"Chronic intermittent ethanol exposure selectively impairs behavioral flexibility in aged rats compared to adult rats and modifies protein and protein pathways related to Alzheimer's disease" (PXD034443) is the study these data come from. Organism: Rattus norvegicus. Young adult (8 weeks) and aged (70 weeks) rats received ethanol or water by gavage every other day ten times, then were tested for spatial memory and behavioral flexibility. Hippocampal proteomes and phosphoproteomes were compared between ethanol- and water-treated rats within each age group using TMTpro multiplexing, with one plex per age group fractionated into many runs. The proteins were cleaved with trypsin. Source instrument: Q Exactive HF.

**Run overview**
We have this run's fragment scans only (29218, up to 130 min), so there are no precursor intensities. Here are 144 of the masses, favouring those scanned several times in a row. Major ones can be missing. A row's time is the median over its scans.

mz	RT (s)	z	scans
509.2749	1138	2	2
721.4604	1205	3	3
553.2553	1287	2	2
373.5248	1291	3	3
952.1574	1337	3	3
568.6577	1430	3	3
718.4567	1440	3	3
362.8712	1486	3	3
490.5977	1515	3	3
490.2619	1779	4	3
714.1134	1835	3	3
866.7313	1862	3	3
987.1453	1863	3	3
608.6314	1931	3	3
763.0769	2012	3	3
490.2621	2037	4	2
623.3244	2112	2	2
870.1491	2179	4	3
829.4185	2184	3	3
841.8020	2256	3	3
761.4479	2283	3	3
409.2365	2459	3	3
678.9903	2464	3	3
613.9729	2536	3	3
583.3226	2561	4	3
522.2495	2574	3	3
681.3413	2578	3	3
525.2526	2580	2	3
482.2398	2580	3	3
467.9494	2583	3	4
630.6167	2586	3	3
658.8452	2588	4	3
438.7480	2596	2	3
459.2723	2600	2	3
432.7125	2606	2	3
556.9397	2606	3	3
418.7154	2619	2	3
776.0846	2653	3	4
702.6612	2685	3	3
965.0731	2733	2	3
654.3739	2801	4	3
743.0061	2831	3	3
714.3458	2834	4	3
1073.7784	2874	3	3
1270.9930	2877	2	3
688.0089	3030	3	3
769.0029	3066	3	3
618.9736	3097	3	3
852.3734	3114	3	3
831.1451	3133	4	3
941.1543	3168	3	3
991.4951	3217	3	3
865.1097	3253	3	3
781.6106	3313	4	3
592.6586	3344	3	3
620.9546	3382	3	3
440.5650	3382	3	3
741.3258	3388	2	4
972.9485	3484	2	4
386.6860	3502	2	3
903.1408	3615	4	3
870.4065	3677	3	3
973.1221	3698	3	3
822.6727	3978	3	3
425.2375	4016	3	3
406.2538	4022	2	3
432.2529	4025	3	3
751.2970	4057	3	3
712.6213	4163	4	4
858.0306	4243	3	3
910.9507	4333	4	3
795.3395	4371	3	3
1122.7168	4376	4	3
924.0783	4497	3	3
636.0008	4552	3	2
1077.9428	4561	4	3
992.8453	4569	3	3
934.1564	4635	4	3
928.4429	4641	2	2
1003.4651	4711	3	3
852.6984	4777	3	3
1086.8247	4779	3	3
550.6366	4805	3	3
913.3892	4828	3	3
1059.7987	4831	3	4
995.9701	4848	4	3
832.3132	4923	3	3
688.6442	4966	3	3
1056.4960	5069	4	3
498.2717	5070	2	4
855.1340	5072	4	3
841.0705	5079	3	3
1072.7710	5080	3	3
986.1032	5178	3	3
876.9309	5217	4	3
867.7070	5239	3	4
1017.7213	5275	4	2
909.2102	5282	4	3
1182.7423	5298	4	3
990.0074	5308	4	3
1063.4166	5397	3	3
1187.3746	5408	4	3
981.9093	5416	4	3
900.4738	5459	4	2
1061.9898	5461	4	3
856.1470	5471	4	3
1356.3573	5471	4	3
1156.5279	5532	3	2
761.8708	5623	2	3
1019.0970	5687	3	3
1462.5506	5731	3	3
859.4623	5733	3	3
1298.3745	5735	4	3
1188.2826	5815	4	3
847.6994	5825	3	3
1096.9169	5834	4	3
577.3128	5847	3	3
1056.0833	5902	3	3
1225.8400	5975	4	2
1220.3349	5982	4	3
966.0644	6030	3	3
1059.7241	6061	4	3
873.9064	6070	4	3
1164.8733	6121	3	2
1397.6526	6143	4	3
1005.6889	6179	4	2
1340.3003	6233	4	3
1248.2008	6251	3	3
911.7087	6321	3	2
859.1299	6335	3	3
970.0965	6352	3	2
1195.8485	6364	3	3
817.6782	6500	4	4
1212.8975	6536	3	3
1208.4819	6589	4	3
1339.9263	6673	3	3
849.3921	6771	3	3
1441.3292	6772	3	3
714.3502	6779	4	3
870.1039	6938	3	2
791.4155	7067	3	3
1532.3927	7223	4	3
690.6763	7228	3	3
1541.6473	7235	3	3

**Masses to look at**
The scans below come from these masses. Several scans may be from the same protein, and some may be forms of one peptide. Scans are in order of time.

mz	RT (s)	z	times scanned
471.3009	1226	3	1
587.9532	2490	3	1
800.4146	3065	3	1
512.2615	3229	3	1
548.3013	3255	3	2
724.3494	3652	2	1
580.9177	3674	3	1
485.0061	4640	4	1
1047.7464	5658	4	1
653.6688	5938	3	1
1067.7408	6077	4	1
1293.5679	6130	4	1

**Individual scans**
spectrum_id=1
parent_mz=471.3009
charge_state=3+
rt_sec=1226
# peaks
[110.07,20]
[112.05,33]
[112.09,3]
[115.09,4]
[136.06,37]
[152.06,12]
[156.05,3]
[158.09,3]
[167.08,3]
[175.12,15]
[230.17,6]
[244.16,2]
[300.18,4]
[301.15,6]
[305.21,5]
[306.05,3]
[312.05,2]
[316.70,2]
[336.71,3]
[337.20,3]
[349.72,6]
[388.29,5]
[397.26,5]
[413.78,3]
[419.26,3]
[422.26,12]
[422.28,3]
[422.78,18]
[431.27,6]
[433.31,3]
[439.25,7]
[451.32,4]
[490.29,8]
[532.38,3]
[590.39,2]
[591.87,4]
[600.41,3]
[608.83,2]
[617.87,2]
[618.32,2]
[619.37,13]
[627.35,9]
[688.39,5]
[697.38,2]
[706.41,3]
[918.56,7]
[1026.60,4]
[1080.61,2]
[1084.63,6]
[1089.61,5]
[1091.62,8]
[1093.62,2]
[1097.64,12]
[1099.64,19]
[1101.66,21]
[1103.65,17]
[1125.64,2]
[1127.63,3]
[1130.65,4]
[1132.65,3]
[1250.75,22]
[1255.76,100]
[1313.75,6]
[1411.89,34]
Peptide call: [+304.2071]-KGESVK[+304.2071]R, doubtful; else K[+304.2071]GESVK[+304.2071]R, doubtful
The peaks do not settle the modification site.
Protein: Poly(rC) binding protein 1 (Pcbp1, A0A8I6AH91), if the peptide is right
Ions assigned (top candidate): imm R-NH3 112.09, y1-NH3 158.09, y1 175.12, tag ion 305.21, y4²⁺ 397.26, b1 433.31, y6²⁺ 490.29, y2-NH3 590.39, b3 619.37, b4-H2O 688.39, b4 706.41, parent 1411.89

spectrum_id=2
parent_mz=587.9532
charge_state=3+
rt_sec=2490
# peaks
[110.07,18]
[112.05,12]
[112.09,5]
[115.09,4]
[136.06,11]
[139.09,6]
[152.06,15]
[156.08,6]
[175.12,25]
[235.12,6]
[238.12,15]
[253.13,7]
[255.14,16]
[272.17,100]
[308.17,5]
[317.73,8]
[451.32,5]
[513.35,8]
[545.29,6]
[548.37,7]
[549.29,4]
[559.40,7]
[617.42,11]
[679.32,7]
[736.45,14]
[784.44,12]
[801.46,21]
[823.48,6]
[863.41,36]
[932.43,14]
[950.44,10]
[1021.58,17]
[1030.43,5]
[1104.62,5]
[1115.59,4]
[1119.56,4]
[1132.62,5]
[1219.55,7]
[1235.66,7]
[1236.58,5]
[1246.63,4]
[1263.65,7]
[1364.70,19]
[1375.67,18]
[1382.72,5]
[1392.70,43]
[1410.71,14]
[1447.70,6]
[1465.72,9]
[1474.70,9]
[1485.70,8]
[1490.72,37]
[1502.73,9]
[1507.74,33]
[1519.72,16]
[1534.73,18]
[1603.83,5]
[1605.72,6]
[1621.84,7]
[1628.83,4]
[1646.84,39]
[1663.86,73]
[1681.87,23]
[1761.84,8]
Peptide call: [+304.2071]-RRDS[+79.9663]PSFMEPR, confident
Protein: Serine/arginine repetitive matrix 3 (Srrm3, D3ZQH1)
Ions assigned: imm R-NH3 112.09, y1 175.12, y2-NH3 255.14, y2 272.17, b2 617.42, y5 679.32, b4-H3PO4 801.46, y7 863.41, y8-H3PO4 932.43, b7-H3PO4 1132.62, b8-H3PO4 1263.65, b9-H3PO4 1392.70, parent 1761.84

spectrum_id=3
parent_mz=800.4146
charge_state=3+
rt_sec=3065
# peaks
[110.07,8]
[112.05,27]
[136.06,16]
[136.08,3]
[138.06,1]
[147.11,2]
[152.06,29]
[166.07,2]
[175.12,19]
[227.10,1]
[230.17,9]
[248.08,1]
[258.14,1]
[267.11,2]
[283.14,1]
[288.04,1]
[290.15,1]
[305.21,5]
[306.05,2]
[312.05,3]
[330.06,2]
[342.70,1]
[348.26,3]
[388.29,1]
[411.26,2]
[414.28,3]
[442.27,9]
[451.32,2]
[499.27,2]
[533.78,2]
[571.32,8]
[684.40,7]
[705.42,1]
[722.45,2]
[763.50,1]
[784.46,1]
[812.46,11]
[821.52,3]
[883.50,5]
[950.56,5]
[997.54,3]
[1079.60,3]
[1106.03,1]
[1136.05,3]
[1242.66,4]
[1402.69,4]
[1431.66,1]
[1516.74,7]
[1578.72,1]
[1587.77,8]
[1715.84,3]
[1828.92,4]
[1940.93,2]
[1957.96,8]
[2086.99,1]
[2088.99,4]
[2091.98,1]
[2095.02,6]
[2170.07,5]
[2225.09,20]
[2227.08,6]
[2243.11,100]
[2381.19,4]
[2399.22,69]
Peptide call: [+304.2071]-HELQANC[+57.0215]YEEVK[+304.2071]DR, confident
Protein: Cofilin-1 (Cfl1, P45592)
Ions assigned: imm H 110.07, imm Y 136.08, y1 175.12, y2 290.15, tag ion 305.21, b3²⁺ 342.70, y4²⁺ 411.26, a1 414.28, b1 442.27, b6²⁺ 499.27, b2 571.32, b3 684.40, y3-NH3 705.42, y3 722.45, a4 784.46, b4 812.46, y4 821.52, b5 883.50, y5 950.56, b6 997.54, y6 1079.60, y7 1242.66, y8 1402.69, b9-H2O 1431.66, y9 1516.74, b10 1578.72, y10 1587.77, y11 1715.84, y12 1828.92, y13-NH3 1940.93, y13 1957.96, parent 2399.22

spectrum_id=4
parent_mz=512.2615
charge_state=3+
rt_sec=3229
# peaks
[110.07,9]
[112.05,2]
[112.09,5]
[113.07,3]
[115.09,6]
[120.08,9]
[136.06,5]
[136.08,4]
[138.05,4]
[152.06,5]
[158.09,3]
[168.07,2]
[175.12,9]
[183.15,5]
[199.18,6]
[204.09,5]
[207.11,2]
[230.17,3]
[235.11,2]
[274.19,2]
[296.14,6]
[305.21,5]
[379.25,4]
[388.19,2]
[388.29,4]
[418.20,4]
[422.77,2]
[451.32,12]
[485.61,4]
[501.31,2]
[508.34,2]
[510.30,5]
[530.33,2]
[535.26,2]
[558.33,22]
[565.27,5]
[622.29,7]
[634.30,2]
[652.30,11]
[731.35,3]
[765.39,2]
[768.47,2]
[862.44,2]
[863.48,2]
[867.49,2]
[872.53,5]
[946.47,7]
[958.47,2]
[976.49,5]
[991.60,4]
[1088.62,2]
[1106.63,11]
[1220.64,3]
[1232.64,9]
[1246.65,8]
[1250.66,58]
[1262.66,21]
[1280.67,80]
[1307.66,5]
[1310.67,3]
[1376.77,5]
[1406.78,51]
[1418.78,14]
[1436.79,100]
Peptide call: [+304.2071]-RGGPISFSSS[+79.9663]R, tentative; else [+304.2071]-RGGPISFSS[+79.9663]SR, doubtful; else [+304.2071]-RGGPISFS[+79.9663]SSR, doubtful
The peaks do not settle the modification site.
Protein: Myosin-10 (Myh10, Q9JLT0)
Ions assigned (top candidate): imm R-NH3 112.09, imm F 120.08, y1-NH3 158.09, y1 175.12, tag ion 305.21, y4-H3PO4 418.20, b2-NH3 501.31, b7²⁺ 510.30, b3-NH3 558.33, y5-H3PO4 565.27, y6-H3PO4 652.30, y7-H3PO4 765.39, b5-NH3 768.47, y8-H3PO4 862.44, b6 872.53, y10-H3PO4 976.49, b8-H2O 1088.62, b8 1106.63

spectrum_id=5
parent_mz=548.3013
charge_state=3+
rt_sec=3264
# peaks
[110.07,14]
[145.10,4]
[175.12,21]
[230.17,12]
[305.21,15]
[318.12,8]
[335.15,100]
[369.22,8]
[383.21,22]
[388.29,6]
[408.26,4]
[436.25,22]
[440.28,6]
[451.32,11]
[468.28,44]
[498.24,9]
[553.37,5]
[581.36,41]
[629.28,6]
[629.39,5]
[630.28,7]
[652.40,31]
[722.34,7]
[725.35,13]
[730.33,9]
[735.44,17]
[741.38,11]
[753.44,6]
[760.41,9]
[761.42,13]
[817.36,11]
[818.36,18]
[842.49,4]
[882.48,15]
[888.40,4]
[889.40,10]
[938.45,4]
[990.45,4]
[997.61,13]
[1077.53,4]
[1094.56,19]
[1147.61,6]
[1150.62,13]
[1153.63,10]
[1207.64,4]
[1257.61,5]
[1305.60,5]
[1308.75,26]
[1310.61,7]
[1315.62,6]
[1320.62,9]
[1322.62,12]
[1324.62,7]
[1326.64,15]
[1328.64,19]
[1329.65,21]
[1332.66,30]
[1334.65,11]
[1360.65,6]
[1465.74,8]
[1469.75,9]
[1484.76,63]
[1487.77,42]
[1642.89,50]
Peptide call: [+304.2071]-MLPDK[+304.2071]DC[+57.0215]R, confident
Protein: Cofilin-1 (Cfl1, P45592)
Ions assigned: y1 175.12, tag ion 305.21, y2-NH3 318.12, y2 335.15, a1 408.26, b1 436.25, internal PDK[+304.2071]D 760.41, b4 761.42, y4 882.48, y6-NH3 1077.53, y6 1094.56, y7 1207.64, b6 1308.75, parent 1642.89
Probably mixed in: [+304.2071]-YLATASTMDHAR, 3+, precursor 547.62. Ions: y3 383.21, y4 498.24, b2 581.36, y5 629.28, b3 652.40, y6 730.33, b4 753.44, y7 817.36, y8 888.40

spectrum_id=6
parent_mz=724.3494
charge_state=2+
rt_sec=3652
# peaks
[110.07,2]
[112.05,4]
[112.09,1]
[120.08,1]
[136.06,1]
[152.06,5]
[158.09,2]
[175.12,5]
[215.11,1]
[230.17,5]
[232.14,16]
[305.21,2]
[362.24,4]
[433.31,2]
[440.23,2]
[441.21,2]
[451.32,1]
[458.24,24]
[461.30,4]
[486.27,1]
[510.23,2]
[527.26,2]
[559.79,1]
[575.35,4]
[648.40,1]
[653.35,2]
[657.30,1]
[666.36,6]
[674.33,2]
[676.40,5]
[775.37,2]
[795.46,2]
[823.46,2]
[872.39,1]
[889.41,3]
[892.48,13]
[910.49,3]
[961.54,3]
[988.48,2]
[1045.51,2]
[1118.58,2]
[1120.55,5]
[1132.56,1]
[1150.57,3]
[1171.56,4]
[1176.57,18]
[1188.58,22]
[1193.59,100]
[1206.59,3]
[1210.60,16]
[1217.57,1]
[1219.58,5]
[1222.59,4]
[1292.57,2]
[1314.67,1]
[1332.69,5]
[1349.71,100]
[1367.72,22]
Peptide call: [+304.2071]-GVNTFS[+79.9663]PEGR, confident
Protein: Proteasome subunit alpha type-5 (Psma5, P34064)
Ions assigned: imm R-NH3 112.09, imm F 120.08, y1-NH3 158.09, y1 175.12, y2-NH3 215.11, y2 232.14, tag ion 305.21, b1 362.24, a2 433.31, y4-H2O 440.23, y4-NH3 441.21, y4 458.24, b2 461.30, y5-H3PO4 527.26, b3 575.35, a4 648.40, y6-H3PO4 674.33, b4 676.40, y7-H3PO4 775.37, a5 795.46, b5 823.46, y8-H3PO4 889.41, b6-H3PO4 892.48, y9-H3PO4 988.48, b8-H3PO4 1118.58

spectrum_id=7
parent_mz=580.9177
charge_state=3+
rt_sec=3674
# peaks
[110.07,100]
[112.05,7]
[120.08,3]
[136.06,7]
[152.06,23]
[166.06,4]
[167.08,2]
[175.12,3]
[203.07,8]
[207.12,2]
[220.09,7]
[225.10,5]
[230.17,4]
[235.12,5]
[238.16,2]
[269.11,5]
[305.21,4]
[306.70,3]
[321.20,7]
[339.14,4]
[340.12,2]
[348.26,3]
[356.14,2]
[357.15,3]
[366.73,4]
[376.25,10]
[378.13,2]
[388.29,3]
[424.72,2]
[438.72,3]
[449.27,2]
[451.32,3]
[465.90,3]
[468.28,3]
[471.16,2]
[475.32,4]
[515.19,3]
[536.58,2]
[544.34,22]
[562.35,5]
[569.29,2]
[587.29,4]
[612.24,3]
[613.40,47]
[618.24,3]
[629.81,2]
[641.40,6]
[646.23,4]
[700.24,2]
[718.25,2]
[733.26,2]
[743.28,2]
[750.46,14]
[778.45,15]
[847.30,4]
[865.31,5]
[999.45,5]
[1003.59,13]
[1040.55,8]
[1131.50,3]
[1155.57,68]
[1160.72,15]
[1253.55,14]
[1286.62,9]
Peptide call: none found

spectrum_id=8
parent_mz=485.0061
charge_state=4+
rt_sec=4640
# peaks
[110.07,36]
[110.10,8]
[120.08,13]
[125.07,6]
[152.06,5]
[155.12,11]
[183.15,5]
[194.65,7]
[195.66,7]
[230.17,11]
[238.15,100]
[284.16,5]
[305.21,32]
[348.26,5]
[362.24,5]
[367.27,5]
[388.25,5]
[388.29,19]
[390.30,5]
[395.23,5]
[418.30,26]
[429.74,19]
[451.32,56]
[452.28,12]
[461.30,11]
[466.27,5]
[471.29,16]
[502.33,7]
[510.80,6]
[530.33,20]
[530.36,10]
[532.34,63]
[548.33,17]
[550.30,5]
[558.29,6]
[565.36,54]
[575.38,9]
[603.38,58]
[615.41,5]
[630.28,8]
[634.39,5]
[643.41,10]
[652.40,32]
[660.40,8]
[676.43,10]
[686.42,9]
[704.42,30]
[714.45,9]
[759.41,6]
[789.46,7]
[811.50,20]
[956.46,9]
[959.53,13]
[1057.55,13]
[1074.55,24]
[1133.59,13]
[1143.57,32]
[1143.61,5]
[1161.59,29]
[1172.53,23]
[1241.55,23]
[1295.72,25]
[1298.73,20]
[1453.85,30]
Peptide call: [+304.2071]-FLSHS[+79.9663]TDSLNK[+304.2071], confident
Protein: A-kinase anchor protein 13 (Akap13, F1M3G7)
Ions assigned: imm H 110.07, imm F 120.08, tag ion 305.21, b4²⁺ 395.23, b5-H3PO4²⁺ 429.74, y1 451.32, b1 452.28, y2-NH3 548.33, b2 565.36, b8²⁺ 630.28, b3-H2O 634.39, b3 652.40, b4 789.46, b5 956.46, b6-H3PO4 959.53, b7-H3PO4 1074.55, b8-H3PO4 1161.59, b7 1172.53, b8-H2O 1241.55

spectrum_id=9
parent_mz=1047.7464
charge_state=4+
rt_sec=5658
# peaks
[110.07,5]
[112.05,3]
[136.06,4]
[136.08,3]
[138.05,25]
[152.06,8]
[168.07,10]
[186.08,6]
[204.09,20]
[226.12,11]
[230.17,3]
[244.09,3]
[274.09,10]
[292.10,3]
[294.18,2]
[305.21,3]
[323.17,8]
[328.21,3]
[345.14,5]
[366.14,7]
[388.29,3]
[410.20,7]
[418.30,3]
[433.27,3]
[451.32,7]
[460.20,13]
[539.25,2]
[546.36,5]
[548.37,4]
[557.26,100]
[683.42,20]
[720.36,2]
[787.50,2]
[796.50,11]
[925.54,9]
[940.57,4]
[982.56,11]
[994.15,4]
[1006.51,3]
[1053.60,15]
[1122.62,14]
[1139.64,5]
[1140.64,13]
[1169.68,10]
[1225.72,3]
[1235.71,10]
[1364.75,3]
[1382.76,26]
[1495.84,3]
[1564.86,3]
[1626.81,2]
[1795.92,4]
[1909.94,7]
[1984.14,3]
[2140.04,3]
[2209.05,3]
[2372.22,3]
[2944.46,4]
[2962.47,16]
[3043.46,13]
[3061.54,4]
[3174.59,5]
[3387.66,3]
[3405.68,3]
Peptide call: [+304.2071]-QLHIEGASLELS[+79.9663]DDDTESK[+304.2071]TSDVNETQPPQSE, fairly confident
Protein: Myosin-10 (Myh10, Q9JLT0)
Ions assigned: imm H 110.07, internal QP 226.12, internal NE 244.09, tag ion 305.21, internal QPP 323.17, y3-H2O 345.14, internal PPQS 410.20, b1 433.27, y4 460.20, y5-H2O 539.25, b2 546.36, y5 557.26, b3 683.42, b4 796.50, b5 925.54, b6 982.56, b7 1053.60, b8-H2O 1122.62, b8 1140.64, b9-H2O 1235.71, b10-H2O 1364.75, b10 1382.76, b11 1495.84, b12-H3PO4 1564.86, b15-H3PO4 1909.94, b17-H3PO4 2140.04, b22-H3PO4 2962.47, b23-H3PO4 3061.54, b26-H3PO4 3405.68

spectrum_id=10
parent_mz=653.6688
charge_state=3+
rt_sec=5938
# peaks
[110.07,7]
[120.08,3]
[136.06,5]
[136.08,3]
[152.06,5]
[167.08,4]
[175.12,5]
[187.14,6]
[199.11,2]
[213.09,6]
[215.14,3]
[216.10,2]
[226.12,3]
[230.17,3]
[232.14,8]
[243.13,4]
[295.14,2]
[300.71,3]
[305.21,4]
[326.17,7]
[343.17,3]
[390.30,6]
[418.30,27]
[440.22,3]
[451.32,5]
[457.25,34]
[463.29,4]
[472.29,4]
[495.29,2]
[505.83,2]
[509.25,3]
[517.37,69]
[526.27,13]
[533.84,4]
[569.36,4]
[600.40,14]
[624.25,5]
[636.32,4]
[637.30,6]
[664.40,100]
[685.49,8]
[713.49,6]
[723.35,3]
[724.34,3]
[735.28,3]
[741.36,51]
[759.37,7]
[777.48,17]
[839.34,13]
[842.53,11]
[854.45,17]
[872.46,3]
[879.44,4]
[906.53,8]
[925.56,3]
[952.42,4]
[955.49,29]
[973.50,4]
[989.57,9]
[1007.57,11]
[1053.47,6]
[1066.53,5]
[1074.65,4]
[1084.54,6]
Peptide call: [+304.2071]-LVM[+15.9949]LETLSQS[+79.9663]PQGR, confident
Protein: Poly(rC) binding protein 1 (Pcbp1, A0A8I6AH91)
Ions assigned: y1 175.12, internal TL-CO 187.14, internal TL 215.14, internal SQ 216.10, internal PQ 226.12, y2 232.14, internal LE 243.13, tag ion 305.21, y3-NH3 343.17, a1 390.30, b1 418.30, y4-NH3 440.22, y4 457.25, b2 517.37, y5-H3PO4 526.27, b3-CH4SO 600.40, y5 624.25, b3 664.40, b4-CH4SO 713.49, y6-NH3 735.28, y7-H3PO4 741.36, b4 777.48, y7 839.34, b5-CH4SO 842.53, y8-H3PO4 854.45, b5 906.53, y8 952.42, y9-H3PO4 955.49, b6-H2O 989.57, b6 1007.57, y9 1053.47, y10-H3PO4 1084.54

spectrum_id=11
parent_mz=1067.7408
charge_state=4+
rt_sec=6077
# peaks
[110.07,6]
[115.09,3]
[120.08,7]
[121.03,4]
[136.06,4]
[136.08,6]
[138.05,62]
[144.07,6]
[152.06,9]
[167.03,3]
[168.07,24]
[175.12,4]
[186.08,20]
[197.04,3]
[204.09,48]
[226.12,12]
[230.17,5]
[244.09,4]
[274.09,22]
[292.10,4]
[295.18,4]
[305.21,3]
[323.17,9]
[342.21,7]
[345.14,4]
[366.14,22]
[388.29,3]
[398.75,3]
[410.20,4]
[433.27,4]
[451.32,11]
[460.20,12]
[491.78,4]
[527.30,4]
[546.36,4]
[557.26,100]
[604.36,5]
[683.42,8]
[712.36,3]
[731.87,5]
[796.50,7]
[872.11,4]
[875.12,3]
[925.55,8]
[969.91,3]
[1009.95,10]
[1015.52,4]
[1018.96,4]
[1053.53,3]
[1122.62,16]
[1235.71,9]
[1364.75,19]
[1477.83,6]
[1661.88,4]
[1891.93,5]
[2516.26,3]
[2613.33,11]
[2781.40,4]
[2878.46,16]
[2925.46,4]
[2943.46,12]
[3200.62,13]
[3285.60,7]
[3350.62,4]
Peptide call: [+304.2071]-QLHIEGAS[+79.9663]LELS[+79.9663]DDDTESK[+304.2071]TSDVNETQPPQSE, doubtful; else [+304.2071]-QLHIEGAS[+79.9663]LELSDDDTESK[+304.2071]TS[+79.9663]DVNETQPPQSE, doubtful; else [+304.2071]-QLHIEGAS[+79.9663]LELSDDDTES[+79.9663]K[+304.2071]TSDVNETQPPQSE, doubtful; else [+304.2071]-QLHIEGAS[+79.9663]LELSDDDT[+79.9663]ESK[+304.2071]TSDVNETQPPQSE, doubtful
The peaks do not settle the modification site.
Protein: Myosin-10 (Myh10, Q9JLT0), if the peptide is right
Ions assigned (top candidate): imm H 110.07, tag ion 305.21, internal QPP 323.17, b3²⁺ 342.21, y3-H2O 345.14, b4²⁺ 398.75, internal PPQS 410.20, b1 433.27, y4 460.20, b6²⁺ 491.78, b7²⁺ 527.30, b2 546.36, y5 557.26, b3 683.42, b10²⁺ 731.87, b4 796.50, b5 925.55, b8-H3PO4 1122.62, b9-H3PO4 1235.71, b10-H3PO4 1364.75, b11-H3PO4 1477.83

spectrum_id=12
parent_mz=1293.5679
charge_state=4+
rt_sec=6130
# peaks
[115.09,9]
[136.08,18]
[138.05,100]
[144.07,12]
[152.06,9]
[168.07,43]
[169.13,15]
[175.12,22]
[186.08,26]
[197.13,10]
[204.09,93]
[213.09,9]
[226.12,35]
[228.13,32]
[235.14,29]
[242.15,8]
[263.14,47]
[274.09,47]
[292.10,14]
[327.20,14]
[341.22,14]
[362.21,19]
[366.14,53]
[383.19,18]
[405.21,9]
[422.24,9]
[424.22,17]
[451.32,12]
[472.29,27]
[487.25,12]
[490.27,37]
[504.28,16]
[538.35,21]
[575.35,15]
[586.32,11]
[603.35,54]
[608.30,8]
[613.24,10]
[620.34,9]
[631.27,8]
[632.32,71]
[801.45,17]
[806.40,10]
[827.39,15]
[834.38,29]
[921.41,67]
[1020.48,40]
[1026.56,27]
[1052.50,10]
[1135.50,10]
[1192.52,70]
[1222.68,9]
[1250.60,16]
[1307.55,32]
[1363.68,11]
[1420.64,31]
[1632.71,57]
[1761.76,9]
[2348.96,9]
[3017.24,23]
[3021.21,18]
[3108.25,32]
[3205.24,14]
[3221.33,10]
Peptide call: no reliable match

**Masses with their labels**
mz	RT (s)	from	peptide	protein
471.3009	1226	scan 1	[+304.2071]-KGESVK[+304.2071]R (only a guess)	Pcbp1, if the peptide is right
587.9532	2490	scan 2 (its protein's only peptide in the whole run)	[+304.2071]-RRDS[+79.9663]PSFMEPR	Srrm3 (rests on one peptide)
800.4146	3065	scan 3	[+304.2071]-HELQANC[+57.0215]YEEVK[+304.2071]DR	Cfl1
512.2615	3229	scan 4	[+304.2071]-RGGPISFSSS[+79.9663]R (site uncertain)	Myh10
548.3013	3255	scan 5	[+304.2071]-MLPDK[+304.2071]DC[+57.0215]R	Cfl1
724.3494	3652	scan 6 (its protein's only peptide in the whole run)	[+304.2071]-GVNTFS[+79.9663]PEGR	Psma5 (rests on one peptide)
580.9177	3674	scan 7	unlabelled	-
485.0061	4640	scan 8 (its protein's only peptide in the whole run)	[+304.2071]-FLSHS[+79.9663]TDSLNK[+304.2071]	Akap13 (rests on one peptide)
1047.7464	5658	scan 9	[+304.2071]-QLHIEGASLELS[+79.9663]DDDTESK[+304.2071]TSDVNETQPPQSE	Myh10
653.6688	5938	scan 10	[+304.2071]-LVM[+15.9949]LETLSQS[+79.9663]PQGR	Pcbp1
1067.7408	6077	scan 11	[+304.2071]-QLHIEGAS[+79.9663]LELS[+79.9663]DDDTESK[+304.2071]TSDVNETQPPQSE (only a guess)	Myh10, if the peptide is right
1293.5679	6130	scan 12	unlabelled	-

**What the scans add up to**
- Scans 3 and 5: 2 peptides of Cofilin-1 (Cfl1, P45592). These scans cover residues 74-81 and 133-146 of its 166 residues.
- Scans 4 and 9: 2 peptides of Myosin-10 (Myh10, Q9JLT0). These scans cover residues 1930-1940 and 1945-1976 of its 1976 residues. Scan 11 may belong here too.